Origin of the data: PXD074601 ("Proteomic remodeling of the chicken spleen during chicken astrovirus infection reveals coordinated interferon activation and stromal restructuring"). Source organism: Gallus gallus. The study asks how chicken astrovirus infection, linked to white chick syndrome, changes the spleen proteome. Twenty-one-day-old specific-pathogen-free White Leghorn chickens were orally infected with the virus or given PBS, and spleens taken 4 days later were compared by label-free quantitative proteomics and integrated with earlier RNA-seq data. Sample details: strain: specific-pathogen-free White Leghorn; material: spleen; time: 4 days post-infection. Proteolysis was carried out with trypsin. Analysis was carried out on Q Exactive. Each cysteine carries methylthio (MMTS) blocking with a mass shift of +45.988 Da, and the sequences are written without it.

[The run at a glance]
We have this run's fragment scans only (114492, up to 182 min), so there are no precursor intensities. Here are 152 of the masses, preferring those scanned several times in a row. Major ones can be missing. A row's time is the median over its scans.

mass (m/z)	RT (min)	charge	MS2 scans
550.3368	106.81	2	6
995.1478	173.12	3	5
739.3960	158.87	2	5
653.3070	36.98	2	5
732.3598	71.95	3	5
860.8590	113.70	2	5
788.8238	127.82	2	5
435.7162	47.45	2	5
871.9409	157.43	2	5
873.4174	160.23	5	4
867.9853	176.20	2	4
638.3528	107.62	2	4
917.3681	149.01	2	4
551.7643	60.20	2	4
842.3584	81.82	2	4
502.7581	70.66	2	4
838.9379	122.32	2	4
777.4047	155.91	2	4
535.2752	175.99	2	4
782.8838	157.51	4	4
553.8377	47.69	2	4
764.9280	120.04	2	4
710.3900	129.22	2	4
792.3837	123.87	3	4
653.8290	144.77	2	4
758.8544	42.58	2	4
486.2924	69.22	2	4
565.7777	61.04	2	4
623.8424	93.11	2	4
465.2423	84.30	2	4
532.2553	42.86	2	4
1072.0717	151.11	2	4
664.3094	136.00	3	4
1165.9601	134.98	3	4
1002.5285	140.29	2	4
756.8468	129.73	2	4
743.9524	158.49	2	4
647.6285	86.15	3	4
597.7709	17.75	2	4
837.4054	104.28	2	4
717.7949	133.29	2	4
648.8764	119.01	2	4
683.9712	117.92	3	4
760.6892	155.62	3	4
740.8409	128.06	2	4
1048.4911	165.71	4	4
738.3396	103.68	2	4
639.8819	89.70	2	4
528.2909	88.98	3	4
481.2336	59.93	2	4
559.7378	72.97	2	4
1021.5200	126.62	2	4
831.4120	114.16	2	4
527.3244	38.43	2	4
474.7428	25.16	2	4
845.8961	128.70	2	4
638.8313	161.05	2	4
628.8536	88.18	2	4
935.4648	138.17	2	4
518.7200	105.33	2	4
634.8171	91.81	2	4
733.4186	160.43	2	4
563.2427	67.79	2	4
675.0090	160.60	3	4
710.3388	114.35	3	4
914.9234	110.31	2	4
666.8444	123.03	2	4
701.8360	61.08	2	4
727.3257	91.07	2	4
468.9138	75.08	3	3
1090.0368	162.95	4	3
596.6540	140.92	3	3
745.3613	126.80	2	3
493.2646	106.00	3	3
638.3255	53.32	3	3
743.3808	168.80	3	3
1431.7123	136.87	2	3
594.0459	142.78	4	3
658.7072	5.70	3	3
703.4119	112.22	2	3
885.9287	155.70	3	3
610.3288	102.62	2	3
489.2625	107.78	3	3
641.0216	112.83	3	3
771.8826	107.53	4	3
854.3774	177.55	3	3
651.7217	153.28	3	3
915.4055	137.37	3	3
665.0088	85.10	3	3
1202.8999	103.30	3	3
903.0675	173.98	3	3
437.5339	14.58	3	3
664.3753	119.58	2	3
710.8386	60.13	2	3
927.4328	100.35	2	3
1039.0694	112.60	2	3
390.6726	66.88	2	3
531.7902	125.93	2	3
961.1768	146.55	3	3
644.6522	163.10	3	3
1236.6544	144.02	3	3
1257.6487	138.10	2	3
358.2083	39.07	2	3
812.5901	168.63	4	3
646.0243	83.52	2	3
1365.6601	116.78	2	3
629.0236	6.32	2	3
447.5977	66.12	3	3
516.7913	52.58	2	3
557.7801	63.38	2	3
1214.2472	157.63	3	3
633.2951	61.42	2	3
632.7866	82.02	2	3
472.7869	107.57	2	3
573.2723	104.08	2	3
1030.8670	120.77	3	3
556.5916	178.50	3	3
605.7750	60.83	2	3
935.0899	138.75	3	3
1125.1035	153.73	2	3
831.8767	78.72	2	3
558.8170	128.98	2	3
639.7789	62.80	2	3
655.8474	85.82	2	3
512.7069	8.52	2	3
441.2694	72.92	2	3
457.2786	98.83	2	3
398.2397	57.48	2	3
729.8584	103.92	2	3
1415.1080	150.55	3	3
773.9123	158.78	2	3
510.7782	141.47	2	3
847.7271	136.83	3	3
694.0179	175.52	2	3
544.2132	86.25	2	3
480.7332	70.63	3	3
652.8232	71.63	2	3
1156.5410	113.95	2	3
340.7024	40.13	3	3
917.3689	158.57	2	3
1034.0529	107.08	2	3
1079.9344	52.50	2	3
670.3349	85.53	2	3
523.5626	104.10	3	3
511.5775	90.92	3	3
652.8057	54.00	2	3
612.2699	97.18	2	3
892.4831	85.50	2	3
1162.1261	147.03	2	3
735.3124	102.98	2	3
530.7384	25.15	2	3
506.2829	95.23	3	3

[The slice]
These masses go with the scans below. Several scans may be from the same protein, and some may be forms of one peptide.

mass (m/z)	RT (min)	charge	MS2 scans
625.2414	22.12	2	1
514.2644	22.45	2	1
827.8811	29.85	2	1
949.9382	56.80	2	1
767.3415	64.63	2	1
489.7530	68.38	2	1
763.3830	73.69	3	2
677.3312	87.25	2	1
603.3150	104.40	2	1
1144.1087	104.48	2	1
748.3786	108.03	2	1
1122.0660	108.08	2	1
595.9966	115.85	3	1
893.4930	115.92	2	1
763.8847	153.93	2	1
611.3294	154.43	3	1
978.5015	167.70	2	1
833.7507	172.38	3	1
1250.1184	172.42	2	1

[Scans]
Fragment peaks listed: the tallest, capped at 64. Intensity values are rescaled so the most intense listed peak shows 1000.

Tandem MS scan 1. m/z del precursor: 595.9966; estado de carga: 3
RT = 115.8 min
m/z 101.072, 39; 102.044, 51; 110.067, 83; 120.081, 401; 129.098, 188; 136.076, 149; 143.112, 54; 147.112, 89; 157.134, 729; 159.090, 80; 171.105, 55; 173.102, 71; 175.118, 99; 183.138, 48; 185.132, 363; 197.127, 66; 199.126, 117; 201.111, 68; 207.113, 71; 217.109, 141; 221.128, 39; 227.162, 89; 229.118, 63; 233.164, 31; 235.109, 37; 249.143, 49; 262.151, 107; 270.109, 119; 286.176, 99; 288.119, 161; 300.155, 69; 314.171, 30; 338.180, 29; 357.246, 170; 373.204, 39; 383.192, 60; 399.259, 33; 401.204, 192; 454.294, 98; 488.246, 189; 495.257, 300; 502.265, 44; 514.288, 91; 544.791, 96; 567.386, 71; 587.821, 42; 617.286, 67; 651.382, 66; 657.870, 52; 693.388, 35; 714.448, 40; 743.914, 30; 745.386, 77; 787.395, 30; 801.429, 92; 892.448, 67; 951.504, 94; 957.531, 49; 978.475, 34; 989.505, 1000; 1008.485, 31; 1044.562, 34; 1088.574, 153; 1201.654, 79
Rank 1: ALDTALLVPFKEPESR [secure, 99%]
Interpreted peaks: 989.505 -> y8 | 157.134 -> a2 | 120.081 -> Imm-F | 495.257 -> y8(2+) | 401.204 -> b4 | 488.246 -> y4 | 288.119 -> internal DTA | 1088.574 -> y9 | 270.109 -> internal DTA-H2O | 262.151 -> y2 | 286.176 -> internal TAL | 175.118 -> y1 | 544.791 -> y9(2+) | 801.429 -> y14(2+) | 1201.654 -> y10 | 745.386 -> y6 | 300.155 -> b3 | 617.286 -> y5 | 892.448 -> y7 | 197.127 -> internal VP | 229.118 -> internal LD | 383.192 -> b4-H2O | 657.870 -> y11(2+) | 502.265 -> internal PFKE | 373.204 -> a4 | 693.388 -> y12(2+) | 399.259 -> internal TALL | 743.914 -> y13(2+)

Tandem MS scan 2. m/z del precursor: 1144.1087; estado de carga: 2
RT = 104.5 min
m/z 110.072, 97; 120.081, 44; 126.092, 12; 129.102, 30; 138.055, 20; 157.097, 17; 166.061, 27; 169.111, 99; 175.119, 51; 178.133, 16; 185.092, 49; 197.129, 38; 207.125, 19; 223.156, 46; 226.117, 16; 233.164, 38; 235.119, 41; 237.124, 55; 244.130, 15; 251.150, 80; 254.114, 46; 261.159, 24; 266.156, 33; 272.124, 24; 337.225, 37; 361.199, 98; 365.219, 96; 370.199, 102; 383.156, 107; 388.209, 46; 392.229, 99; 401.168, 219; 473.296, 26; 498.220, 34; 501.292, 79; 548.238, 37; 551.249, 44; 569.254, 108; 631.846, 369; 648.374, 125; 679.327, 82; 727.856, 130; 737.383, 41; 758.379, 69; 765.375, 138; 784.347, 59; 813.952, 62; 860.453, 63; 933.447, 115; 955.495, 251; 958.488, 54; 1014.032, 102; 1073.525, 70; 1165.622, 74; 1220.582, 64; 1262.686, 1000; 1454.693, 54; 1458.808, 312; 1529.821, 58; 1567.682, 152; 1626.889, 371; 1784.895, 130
Rank 1: FIPSSEPAPVPPIPNEQQLAR [probable, 90%]
Interpreted peaks: 1262.686 -> y11 | 1626.889 -> y15 | 631.846 -> y11(2+) | 1458.808 -> y13 | 955.495 -> y8 | 401.168 -> internal PSSE | 569.254 -> internal PSSEPA | 1014.032 -> y19(2+) | 365.219 -> internal PAPV | 1165.622 -> y10 | 758.379 -> b7 | 813.952 -> y15(2+) | 175.119 -> y1 | 185.092 -> internal PS | 254.114 -> internal PSS-H2O | 120.081 -> Imm-F | 197.129 -> internal PV | 233.164 -> a2 | 498.220 -> internal PSSEP | 272.124 -> internal PSS | 261.159 -> b2 | 157.097 -> internal PS-CO

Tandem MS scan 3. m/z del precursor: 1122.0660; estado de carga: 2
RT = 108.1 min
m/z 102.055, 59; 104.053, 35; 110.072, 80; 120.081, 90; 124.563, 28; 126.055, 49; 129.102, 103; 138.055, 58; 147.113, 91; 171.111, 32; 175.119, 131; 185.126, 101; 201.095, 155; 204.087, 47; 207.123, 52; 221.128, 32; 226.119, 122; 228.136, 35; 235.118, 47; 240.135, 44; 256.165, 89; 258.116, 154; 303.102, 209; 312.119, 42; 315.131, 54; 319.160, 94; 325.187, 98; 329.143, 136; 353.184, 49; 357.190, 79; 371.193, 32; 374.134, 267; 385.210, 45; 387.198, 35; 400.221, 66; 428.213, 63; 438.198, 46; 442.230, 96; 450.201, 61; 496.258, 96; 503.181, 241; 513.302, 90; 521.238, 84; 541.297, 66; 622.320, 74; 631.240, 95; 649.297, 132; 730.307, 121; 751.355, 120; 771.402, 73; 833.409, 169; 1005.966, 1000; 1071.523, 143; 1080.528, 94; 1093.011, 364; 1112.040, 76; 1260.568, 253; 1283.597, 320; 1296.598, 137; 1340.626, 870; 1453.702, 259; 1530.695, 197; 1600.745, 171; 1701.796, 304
Rank 1: LAAEGVTFIGPDTHAIQAMGDK isolated at M+1 [secure, 99%]
Interpreted peaks: 1340.626 -> y13 | 1283.597 -> y12 | 1453.702 -> y14 | 833.409 -> y8 | 1071.523 -> y10 | 329.143 -> internal AAEG | 649.297 -> y6 | 129.102 -> y1-H2O | 185.126 -> b2 | 442.230 -> b5 | 319.160 -> y3 | 147.113 -> y1 | 513.302 -> a6 | 120.081 -> Imm-F | 256.165 -> b3 | 521.238 -> y5 | 110.072 -> Imm-H | 771.402 -> b8-H2O | 541.297 -> b6 | 450.201 -> y4 | 102.055 -> Imm-E | 385.210 -> b4 | 104.053 -> Imm-M

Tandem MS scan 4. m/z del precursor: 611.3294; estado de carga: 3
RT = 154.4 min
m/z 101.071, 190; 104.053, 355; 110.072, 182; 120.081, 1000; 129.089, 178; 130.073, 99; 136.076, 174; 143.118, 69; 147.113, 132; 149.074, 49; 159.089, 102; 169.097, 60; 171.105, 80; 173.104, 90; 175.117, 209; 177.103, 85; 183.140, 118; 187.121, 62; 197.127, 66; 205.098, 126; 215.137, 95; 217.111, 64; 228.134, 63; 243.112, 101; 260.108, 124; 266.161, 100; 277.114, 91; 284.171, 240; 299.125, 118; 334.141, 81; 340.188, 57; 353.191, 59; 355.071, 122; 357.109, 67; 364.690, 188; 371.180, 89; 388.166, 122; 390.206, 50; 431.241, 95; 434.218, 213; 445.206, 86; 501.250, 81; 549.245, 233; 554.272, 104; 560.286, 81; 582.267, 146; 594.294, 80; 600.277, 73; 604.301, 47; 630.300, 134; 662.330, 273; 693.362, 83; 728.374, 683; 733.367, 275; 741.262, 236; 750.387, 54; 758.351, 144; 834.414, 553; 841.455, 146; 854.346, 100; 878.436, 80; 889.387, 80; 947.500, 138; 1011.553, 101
Rank 1: FGFELVQGLLPAEFHK [secure, 99%]
Interpreted peaks: 120.081 -> Imm-F | 728.374 -> y6 | 284.171 -> y2 | 101.071 -> Imm-Q | 364.690 -> y6(2+) | 110.072 -> Imm-H | 841.455 -> y7 | 582.267 -> internal PAEFH | 147.113 -> y1 | 205.098 -> b2 | 1011.553 -> y9 | 266.161 -> y2-H2O | 431.241 -> y3 | 445.206 -> internal PAEF | 177.103 -> a2 | 693.362 -> b6 | 560.286 -> y4 | 334.141 -> internal GFE | 594.294 -> b5 | 878.436 -> b8 | 390.206 -> internal FEL

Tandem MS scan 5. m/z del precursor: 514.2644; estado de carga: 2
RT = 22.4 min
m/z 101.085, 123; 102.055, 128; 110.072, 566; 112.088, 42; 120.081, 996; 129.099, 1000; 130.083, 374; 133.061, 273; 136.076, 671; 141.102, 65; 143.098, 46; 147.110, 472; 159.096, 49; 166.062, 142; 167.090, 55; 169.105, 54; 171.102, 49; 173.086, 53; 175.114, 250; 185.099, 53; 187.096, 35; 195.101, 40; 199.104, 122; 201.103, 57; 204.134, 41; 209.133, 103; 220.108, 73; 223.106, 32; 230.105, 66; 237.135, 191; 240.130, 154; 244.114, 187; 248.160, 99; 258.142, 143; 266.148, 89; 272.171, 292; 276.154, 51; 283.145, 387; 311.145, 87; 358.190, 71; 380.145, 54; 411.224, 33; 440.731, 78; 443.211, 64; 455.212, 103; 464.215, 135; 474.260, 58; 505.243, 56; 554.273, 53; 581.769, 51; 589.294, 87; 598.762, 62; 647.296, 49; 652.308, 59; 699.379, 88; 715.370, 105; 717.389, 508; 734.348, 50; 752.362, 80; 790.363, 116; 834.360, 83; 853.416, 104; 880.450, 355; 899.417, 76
Rank 1: FYSRPTEK [probable, 95%]
Interpreted peaks: 120.081 -> Imm-F | 136.076 -> Imm-Y | 717.389 -> y6 | 283.145 -> a2 | 880.450 -> y7 | 258.142 -> y2-H2O | 102.055 -> Imm-E | 699.379 -> y6-H2O | 311.145 -> b2 | 752.362 -> b6 | 440.731 -> y7(2+) | 474.260 -> y4 | 554.273 -> b4 | 276.154 -> y2 | 734.348 -> b6-H2O | 112.088 -> Imm-R-NH3

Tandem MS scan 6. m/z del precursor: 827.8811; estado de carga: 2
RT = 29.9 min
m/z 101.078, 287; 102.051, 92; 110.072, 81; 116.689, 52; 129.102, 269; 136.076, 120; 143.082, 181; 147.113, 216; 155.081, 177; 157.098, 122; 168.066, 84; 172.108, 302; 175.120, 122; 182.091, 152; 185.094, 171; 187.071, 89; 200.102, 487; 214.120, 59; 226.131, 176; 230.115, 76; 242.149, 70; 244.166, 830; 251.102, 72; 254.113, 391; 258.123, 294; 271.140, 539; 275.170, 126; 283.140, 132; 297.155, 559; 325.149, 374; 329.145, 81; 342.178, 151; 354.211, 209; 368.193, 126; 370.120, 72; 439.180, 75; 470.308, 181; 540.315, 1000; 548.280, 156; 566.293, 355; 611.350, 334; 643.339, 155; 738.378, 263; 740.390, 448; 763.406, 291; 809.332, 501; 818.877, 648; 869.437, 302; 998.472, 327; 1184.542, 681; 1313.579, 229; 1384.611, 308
Rank 1: QAAAEGEEEEAPAQPK [secure, 99%]
Interpreted peaks: 540.315 -> y5 | 244.166 -> y2 | 1184.542 -> y11 | 818.877 -> precursor-H2O(2+) | 297.155 -> internal PAQ | 271.140 -> b3 | 200.102 -> b2 | 740.390 -> y7 | 254.113 -> b3-NH3 | 325.149 -> b4-NH3 | 611.350 -> y6 | 998.472 -> y9 | 1384.611 -> y13 | 172.108 -> a2 | 869.437 -> y8 | 129.102 -> y1-H2O | 1313.579 -> y12 | 147.113 -> y1 | 354.211 -> y3-H2O | 143.082 -> internal AA | 182.091 -> b2-H2O | 342.178 -> b4 | 368.193 -> internal APAQ | 187.071 -> internal EG | 329.145 -> internal AAEG | 214.120 -> internal AAA

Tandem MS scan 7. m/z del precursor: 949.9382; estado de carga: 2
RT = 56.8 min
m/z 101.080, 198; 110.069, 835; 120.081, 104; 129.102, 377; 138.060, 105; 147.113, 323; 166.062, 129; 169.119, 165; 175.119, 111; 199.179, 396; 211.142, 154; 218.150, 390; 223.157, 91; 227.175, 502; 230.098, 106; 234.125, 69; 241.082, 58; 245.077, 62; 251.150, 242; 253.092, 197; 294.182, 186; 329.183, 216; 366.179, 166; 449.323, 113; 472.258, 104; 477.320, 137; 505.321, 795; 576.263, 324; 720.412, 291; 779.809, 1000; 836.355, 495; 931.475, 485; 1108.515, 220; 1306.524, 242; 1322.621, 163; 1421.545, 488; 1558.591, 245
Rank 1: LIIHDEEEEVDNDEAK isolated at M+1 [secure, 99%]
Interpreted peaks: 779.809 -> y13(2+) | 110.069 -> Imm-H | 227.175 -> b2 | 836.355 -> y14(2+) | 1421.545 -> y12 | 199.179 -> a2 | 218.150 -> y2 | 129.102 -> y1-H2O | 576.263 -> y5 | 147.113 -> y1 | 1558.591 -> y13 | 251.150 -> internal IH | 1306.524 -> y11 | 1108.515 -> b9 | 329.183 -> y3-H2O | 253.092 -> internal HD | 366.179 -> internal IHD | 1322.621 -> b11 | 477.320 -> b4 | 449.323 -> a4 | 223.157 -> internal IH-CO | 245.077 -> internal DE

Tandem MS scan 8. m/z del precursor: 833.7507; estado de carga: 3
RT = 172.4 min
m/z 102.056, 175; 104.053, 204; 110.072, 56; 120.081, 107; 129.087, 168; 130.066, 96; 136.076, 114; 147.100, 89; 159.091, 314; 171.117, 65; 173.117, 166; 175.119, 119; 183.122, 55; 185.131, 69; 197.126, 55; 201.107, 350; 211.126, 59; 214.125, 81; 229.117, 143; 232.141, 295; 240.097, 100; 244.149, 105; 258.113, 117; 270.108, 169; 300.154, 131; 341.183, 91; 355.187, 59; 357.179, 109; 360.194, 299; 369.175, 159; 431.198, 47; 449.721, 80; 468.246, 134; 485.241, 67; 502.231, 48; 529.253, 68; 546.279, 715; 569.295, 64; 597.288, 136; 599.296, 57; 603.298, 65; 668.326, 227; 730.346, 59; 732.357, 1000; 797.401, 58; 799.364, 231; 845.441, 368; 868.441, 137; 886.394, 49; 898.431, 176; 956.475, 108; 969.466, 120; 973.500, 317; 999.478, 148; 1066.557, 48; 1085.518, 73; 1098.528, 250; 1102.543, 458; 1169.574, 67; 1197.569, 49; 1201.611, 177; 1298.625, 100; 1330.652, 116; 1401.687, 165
Rank 1: LSPGDVVEAMVAEVEQLWWQGR [secure, 99%]
Interpreted peaks: 732.357 -> y5 | 546.279 -> y4 | 1102.543 -> y8 | 845.441 -> y6 | 973.500 -> y7 | 159.091 -> Imm-W | 232.141 -> y2 | 104.053 -> Imm-M | 1201.611 -> y9 | 102.056 -> Imm-E | 270.108 -> internal PGD | 1401.687 -> y11 | 369.175 -> internal PGDV | 999.478 -> b10 | 229.117 -> internal VE | 868.441 -> b9 | 597.288 -> internal PGDVVE | 468.246 -> internal PGDVV | 300.154 -> internal VEA | 175.119 -> y1 | 1330.652 -> y10 | 357.179 -> internal VEQ | 956.475 -> y7-NH3 | 1298.625 -> b13 | 1085.518 -> y8-NH3 | 529.253 -> y4-NH3 | 569.295 -> b6 | 797.401 -> b8 | 431.198 -> internal VEAM

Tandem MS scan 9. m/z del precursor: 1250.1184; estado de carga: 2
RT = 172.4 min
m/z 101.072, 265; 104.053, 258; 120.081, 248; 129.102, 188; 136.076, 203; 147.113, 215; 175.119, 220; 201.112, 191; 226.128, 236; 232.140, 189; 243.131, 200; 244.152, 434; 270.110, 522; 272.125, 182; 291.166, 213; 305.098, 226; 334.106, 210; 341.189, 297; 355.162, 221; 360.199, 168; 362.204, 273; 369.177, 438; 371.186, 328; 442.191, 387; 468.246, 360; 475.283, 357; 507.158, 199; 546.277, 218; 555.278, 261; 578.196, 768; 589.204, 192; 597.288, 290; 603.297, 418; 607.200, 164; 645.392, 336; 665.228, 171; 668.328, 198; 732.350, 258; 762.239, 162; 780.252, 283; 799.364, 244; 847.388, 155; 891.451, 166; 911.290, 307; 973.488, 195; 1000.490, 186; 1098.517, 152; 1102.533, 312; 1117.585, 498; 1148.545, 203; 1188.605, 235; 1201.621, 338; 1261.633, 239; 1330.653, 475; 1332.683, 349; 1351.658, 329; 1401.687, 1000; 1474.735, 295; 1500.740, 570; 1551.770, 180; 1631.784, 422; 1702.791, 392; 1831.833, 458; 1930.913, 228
The same neutral mass as scan 8, at another charge and at about the same time. Shared peaks include scan 8's y2, y4, y5, y7, y8, y9, y10 and y11.
Rank 1: LSPGDVVEAMVAEVEQLWWQGR [secure, 99%]
Interpreted peaks: 1401.687 -> y11 | 1500.740 -> y12 | 270.110 -> internal PGD | 1330.653 -> y10 | 369.177 -> internal PGDV | 1631.784 -> y13 | 468.246 -> internal PGDVV | 1201.621 -> y9 | 1102.533 -> y8 | 597.288 -> internal PGDVVE | 101.072 -> Imm-Q | 732.350 -> y5 | 104.053 -> Imm-M | 1930.913 -> y16 | 175.119 -> y1 | 546.277 -> y4 | 973.488 -> y7 | 232.140 -> y2 | 272.125 -> internal GDV | 360.199 -> y3

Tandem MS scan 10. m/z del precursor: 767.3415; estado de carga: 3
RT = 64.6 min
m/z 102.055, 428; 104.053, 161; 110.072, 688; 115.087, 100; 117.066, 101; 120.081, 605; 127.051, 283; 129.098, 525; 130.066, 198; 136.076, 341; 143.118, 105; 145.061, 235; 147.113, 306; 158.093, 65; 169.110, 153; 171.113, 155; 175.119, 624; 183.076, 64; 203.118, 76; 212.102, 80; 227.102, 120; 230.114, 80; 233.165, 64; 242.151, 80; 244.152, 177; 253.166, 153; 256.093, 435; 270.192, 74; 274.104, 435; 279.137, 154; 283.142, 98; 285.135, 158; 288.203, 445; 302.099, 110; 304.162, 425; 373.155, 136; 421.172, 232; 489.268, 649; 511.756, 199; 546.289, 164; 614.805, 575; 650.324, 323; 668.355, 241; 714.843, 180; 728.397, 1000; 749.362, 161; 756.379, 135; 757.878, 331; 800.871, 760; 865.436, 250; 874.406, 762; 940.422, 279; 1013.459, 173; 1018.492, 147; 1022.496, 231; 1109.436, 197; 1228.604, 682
Rank 1: GSEFMFGDEAPEHHPAAPSSAK isolated at M+1 [secure, 99%]
Interpreted peaks: 728.397 -> y8 | 874.406 -> y17(2+) | 800.871 -> y16(2+) | 110.072 -> Imm-H | 1228.604 -> y12 | 489.268 -> y5 | 120.081 -> Imm-F | 614.805 -> y12(2+) | 274.104 -> b3 | 256.093 -> b3-H2O | 102.055 -> Imm-E | 650.324 -> y13(2+) | 147.113 -> y1 | 127.051 -> b2-H2O | 145.061 -> b2 | 421.172 -> b4 | 714.843 -> y14(2+) | 1013.459 -> y19(2+) | 104.053 -> Imm-M | 227.102 -> internal PE | 302.099 -> internal GDE | 117.066 -> a2

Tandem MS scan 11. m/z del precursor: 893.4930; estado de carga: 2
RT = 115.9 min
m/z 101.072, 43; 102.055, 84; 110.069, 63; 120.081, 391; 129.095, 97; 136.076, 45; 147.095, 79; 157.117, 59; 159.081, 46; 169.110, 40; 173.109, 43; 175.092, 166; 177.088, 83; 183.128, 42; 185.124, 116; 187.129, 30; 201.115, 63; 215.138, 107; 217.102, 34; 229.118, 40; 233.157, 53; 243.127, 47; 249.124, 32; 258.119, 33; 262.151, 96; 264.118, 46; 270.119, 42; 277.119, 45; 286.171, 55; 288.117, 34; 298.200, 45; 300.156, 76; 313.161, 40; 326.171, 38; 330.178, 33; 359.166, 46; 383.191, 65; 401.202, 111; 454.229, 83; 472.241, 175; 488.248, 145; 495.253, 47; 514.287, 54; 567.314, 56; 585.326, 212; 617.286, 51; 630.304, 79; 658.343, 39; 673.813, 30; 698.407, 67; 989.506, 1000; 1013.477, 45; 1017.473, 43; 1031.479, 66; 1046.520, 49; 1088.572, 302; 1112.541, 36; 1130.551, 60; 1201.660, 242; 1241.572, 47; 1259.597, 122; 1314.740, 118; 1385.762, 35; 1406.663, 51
The same neutral mass as scan 1, at another charge and at about the same time. The peaks in common include scan 1's b4, y2, y4, y5, y8, y8(2+), y9 and y10.
Rank 1: ALDTALLVPFKEPESR [secure, 99%]
Interpreted peaks: 989.506 -> y8 | 120.081 -> Imm-F | 1088.572 -> y9 | 1201.660 -> y10 | 585.326 -> b6 | 472.241 -> b5 | 488.248 -> y4 | 1314.740 -> y11 | 401.202 -> b4 | 262.151 -> y2 | 102.055 -> Imm-E | 454.229 -> b5-H2O | 300.156 -> b3 | 698.407 -> b7 | 383.191 -> b4-H2O | 567.314 -> b6-H2O | 617.286 -> y5 | 495.253 -> y8(2+) | 229.118 -> internal LD | 1385.762 -> y12 | 288.117 -> internal DTA
Likely interfering peptide: ELTEEKETAVEFLSSA (2+), giving 177.088 -> y2 | 264.118 -> y3 | 1130.551 -> b10 | 1259.597 -> b11 | 1406.663 -> b12

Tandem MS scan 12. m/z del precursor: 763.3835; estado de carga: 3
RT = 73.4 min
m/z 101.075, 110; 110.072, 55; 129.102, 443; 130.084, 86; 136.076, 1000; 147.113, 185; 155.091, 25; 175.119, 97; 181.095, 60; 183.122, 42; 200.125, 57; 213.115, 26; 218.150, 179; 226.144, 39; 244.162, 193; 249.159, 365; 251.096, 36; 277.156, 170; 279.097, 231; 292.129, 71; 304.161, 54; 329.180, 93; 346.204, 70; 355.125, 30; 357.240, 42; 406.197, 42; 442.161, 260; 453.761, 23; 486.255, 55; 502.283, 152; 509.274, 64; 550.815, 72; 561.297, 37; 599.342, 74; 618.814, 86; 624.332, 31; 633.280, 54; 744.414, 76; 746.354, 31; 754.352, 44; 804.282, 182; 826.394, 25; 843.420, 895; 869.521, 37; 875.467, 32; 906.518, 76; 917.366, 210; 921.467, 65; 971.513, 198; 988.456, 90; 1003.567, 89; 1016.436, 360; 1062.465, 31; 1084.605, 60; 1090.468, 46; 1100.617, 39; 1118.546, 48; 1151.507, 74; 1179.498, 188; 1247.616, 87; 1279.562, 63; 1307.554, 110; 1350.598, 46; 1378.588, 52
Rank 1: MEASQHYSGVPPPPGNVGPPLR isolated at M+1 [uncertain, 50%]; else something unlisted [uncertain, 50%]
Interpreted peaks: 136.076 -> Imm-Y | 502.283 -> y10(2+) | 175.119 -> y1 | 1003.567 -> y10 | 906.518 -> y9 | 599.342 -> y12(2+) | 550.815 -> y11(2+) | 110.072 -> Imm-H | 1090.468 -> b10 | 1100.617 -> y11 | 1062.465 -> a10 | 453.761 -> y9(2+)

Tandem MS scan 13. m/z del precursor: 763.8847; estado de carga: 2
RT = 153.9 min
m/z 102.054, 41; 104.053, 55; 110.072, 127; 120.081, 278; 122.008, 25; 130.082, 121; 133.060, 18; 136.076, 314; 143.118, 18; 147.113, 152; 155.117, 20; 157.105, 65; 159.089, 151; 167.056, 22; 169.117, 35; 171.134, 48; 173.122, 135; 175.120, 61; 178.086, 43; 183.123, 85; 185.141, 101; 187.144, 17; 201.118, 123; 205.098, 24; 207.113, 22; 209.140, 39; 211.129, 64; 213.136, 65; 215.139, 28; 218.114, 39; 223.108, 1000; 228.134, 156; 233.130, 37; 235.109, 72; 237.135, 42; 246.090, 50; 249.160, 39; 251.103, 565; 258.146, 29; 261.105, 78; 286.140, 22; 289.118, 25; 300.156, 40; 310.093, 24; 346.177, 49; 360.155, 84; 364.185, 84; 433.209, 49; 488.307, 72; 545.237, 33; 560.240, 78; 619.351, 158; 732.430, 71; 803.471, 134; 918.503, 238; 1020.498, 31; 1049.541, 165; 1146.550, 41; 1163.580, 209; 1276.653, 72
Rank 1: SYLNMDAIMEVIK [secure, 99%]
Interpreted peaks: 223.108 -> a2 | 251.103 -> b2 | 136.076 -> Imm-Y | 918.503 -> y8 | 1163.580 -> y10 | 1049.541 -> y9 | 619.351 -> y5 | 228.134 -> internal LN | 147.113 -> y1 | 803.471 -> y7 | 364.185 -> b3 | 1276.653 -> y11 | 488.307 -> y4 | 732.430 -> y6 | 104.053 -> Imm-M | 246.090 -> internal NM | 346.177 -> b3-H2O | 1146.550 -> y10-NH3 | 102.054 -> Imm-E | 300.156 -> internal DAI

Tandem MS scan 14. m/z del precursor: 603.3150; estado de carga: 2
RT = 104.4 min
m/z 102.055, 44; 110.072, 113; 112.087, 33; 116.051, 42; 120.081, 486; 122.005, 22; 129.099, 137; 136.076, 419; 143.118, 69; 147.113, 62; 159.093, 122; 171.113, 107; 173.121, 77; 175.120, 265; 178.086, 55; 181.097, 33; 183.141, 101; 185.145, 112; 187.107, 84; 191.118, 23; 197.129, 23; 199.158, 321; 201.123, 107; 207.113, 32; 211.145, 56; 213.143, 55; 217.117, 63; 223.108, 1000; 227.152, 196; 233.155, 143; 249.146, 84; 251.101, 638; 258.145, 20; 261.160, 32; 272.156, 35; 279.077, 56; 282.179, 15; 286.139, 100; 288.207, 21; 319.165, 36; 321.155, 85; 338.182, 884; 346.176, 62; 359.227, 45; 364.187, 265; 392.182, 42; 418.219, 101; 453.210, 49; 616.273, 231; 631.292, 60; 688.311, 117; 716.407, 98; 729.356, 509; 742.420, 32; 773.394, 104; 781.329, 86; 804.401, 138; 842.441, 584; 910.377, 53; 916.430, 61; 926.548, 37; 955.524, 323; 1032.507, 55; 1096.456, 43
Rank 1: no confident match

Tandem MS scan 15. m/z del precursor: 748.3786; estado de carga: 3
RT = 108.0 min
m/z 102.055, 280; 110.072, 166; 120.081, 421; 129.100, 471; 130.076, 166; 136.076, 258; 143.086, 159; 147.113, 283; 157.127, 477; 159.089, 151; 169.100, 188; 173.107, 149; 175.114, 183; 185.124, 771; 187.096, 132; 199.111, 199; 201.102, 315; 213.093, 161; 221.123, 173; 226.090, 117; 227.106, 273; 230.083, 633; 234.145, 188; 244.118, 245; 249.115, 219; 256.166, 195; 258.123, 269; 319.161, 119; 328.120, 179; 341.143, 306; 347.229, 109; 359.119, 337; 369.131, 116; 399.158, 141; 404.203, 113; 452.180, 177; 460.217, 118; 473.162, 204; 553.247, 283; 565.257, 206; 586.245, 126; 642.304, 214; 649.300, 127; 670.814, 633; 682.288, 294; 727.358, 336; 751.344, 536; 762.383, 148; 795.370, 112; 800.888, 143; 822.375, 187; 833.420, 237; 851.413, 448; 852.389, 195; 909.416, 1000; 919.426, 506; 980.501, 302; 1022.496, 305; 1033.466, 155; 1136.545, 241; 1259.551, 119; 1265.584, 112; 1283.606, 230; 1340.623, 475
Rank 1: LAAEGVTFIGPDTHAIQAMGDK isolated at M+1 [secure, 99%]
Interpreted peaks: 670.814 -> y13(2+) | 1340.623 -> y13 | 851.413 -> y16(2+) | 120.081 -> Imm-F | 727.358 -> y14(2+) | 147.113 -> y1 | 102.055 -> Imm-E | 833.420 -> y8 | 1283.606 -> y12 | 642.304 -> y12(2+) | 256.166 -> b3 | 110.072 -> Imm-H | 762.383 -> y7 | 800.888 -> y15(2+) | 649.300 -> y6 | 319.161 -> y3 | 1265.584 -> y12-H2O

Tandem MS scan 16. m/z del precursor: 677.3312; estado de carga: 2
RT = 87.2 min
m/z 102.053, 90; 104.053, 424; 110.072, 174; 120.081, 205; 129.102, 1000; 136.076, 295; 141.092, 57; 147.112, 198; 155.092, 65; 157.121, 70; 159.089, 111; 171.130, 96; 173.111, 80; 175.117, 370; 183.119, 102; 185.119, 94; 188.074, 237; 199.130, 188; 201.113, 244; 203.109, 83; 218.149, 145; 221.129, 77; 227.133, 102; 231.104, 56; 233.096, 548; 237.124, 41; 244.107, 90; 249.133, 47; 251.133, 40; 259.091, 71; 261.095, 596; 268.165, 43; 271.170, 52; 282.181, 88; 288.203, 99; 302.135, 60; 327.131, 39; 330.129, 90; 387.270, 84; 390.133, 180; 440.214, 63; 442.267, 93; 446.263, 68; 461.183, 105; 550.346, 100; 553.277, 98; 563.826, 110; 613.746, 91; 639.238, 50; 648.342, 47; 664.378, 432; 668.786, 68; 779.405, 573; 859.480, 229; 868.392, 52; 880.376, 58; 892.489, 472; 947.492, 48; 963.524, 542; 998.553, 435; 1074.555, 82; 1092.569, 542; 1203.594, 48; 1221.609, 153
Rank 1: MEEALDNYVIR isolated at M+1 [secure, 99%]
Interpreted peaks: 779.405 -> y6 | 233.096 -> a2 | 1092.569 -> y9 | 963.524 -> y8 | 892.489 -> y7 | 664.378 -> y5 | 104.053 -> Imm-M | 175.117 -> y1 | 136.076 -> Imm-Y | 390.133 -> b3 | 1221.609 -> y10 | 288.203 -> y2 | 330.129 -> internal EEA | 102.053 -> Imm-E | 387.270 -> y3 | 1074.555 -> y9-H2O | 259.091 -> internal EE | 1203.594 -> y10-H2O

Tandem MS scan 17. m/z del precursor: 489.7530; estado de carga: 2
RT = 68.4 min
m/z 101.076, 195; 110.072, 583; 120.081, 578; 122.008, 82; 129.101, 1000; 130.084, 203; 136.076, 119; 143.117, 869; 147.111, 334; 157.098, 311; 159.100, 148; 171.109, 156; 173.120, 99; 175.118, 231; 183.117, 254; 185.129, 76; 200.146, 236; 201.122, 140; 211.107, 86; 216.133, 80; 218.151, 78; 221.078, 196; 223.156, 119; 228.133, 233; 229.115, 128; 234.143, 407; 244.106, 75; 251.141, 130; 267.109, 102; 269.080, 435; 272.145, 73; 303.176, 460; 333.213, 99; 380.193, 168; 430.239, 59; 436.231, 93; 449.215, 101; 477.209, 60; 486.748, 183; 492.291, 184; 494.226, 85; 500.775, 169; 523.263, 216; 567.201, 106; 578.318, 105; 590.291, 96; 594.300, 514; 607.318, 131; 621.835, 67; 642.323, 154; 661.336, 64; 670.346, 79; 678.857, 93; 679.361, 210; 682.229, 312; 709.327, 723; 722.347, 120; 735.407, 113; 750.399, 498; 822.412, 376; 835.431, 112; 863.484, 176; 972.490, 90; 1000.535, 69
Rank 1: GVLDASFNR [secure, 99%]
Interpreted peaks: 129.101 -> a2 | 709.327 -> y6 | 120.081 -> Imm-F | 594.300 -> y5 | 822.412 -> y7 | 157.098 -> b2 | 175.118 -> y1 | 523.263 -> y4 | 436.231 -> y3

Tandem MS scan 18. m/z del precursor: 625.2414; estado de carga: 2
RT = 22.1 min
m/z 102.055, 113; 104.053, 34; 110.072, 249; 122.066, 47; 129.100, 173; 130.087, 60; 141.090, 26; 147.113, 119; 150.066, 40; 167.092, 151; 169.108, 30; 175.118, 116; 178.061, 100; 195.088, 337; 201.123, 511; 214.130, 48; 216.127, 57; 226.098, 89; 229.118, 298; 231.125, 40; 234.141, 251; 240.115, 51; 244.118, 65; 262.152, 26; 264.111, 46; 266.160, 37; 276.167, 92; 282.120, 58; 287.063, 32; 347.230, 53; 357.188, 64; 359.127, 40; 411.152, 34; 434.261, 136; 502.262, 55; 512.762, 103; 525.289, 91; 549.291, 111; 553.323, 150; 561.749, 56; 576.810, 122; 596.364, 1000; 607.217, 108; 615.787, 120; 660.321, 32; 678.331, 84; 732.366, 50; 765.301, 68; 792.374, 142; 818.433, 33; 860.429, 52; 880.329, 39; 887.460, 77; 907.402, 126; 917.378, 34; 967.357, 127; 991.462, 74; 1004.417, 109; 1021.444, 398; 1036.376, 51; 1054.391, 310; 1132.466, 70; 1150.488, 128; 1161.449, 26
Rank 1: GHSSDCNPETR isolated at M+1 [secure, 99%]
Interpreted peaks: 195.088 -> b2 | 1054.391 -> y9 | 110.072 -> Imm-H | 167.092 -> a2 | 967.357 -> y8 | 175.118 -> y1 | 102.055 -> Imm-E | 276.167 -> y2 | 765.301 -> y6 | 282.120 -> b3 | 502.262 -> y4 | 1036.376 -> y9-H2O | 264.111 -> b3-H2O | 880.329 -> y7

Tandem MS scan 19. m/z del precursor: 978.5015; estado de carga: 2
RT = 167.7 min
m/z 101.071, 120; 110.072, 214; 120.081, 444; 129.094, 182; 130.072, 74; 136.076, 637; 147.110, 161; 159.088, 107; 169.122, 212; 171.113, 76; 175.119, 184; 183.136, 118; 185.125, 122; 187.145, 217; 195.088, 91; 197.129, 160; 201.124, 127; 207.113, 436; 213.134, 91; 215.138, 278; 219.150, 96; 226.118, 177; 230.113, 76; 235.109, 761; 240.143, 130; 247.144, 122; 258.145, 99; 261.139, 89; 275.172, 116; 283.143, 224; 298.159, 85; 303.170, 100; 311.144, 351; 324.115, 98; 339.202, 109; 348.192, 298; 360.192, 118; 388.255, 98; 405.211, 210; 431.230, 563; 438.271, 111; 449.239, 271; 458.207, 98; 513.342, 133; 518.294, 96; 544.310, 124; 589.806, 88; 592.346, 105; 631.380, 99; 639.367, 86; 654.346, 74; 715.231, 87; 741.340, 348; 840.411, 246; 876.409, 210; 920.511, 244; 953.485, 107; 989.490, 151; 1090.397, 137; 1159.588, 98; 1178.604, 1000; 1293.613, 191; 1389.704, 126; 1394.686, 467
Rank 1: AYLTITDPQLVCGFLQK [secure, 99%]
Interpreted peaks: 1178.604 -> y10 | 235.109 -> b2 | 136.076 -> Imm-Y | 431.230 -> b4-H2O | 1394.686 -> y12 | 120.081 -> Imm-F | 207.113 -> a2 | 741.340 -> y6 | 348.192 -> b3 | 215.138 -> internal LT | 449.239 -> b4 | 840.411 -> y7 | 187.145 -> internal LT-CO | 226.118 -> internal PQ | 147.110 -> y1 | 197.129 -> internal LT-H2O | 544.310 -> b5-H2O | 101.071 -> Imm-Q | 275.172 -> y2 | 438.271 -> internal PQLV | 339.202 -> internal PQL | 953.485 -> y8 | 592.346 -> y5 | 258.145 -> y2-NH3 | 388.255 -> y3 | 518.294 -> y4-NH3 | 589.806 -> y10(2+)

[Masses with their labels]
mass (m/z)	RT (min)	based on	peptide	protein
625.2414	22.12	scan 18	GHSSDCNPETR isolated at M+1	RRP12
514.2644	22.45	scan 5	FYSRPTEK	RRP12
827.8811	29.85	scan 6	QAAAEGEEEEAPAQPK	RRP12
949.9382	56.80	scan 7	LIIHDEEEEVDNDEAK isolated at M+1	RRP12
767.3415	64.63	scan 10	GSEFMFGDEAPEHHPAAPSSAK isolated at M+1	RRP12
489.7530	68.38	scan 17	GVLDASFNR	COPS8
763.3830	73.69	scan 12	MEASQHYSGVPPPPGNVGPPLR isolated at M+1 (only a guess)	Vav guanine nucleotide exchange factor 1 (A0A8V0XJF3), if the peptide is right
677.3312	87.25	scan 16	MEEALDNYVIR isolated at M+1	PCCA
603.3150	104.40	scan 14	unlabelled	-
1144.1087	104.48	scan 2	FIPSSEPAPVPPIPNEQQLAR	COPS8
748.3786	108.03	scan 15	LAAEGVTFIGPDTHAIQAMGDK isolated at M+1	PCCA
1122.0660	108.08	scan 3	LAAEGVTFIGPDTHAIQAMGDK isolated at M+1	PCCA
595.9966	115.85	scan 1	ALDTALLVPFKEPESR	Vav guanine nucleotide exchange factor 1 (A0A8V0XJF3)
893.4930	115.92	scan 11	ALDTALLVPFKEPESR	Vav guanine nucleotide exchange factor 1 (A0A8V0XJF3)
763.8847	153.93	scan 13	SYLNMDAIMEVIK	PCCA
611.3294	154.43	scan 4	FGFELVQGLLPAEFHK	RRP12
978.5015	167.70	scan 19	AYLTITDPQLVCGFLQK	RRP12
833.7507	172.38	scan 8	LSPGDVVEAMVAEVEQLWWQGR	Vav guanine nucleotide exchange factor 1 (A0A8V0XJF3)
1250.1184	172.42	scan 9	LSPGDVVEAMVAEVEQLWWQGR	Vav guanine nucleotide exchange factor 1 (A0A8V0XJF3)

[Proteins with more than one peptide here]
- Scans 1, 8, 9 and 11: 2 peptides of Vav guanine nucleotide exchange factor 1 (LOC107050724, A0A8V0XJF3). These scans cover residues 607-628 and 744-759 of its 830 residues. Scan 12 may belong here too.
- Scans 2 and 17: 2 peptides of COP9 signalosome complex subunit 8 (COPS8, A0A1D5P6D2). These scans cover residues 191-220 of its 230 residues.
- Scans 3, 13, 15 and 16: 3 peptides of Propionyl-CoA carboxylase alpha chain, mitochondrial (PCCA, A0A8V0XS41). These scans cover residues 105-117, 141-162 and 451-461 of its 713 residues.
- Scans 4, 5, 6, 7, 10, 18 and 19: 7 peptides of Ribosomal RNA processing 12 homolog (RRP12, A0A8V0Z8M3). These scans cover residues 70-80, 90-97, 317-338, 771-787, 1067-1082, 1102-1117 and 1201-1216 of its 1343 residues.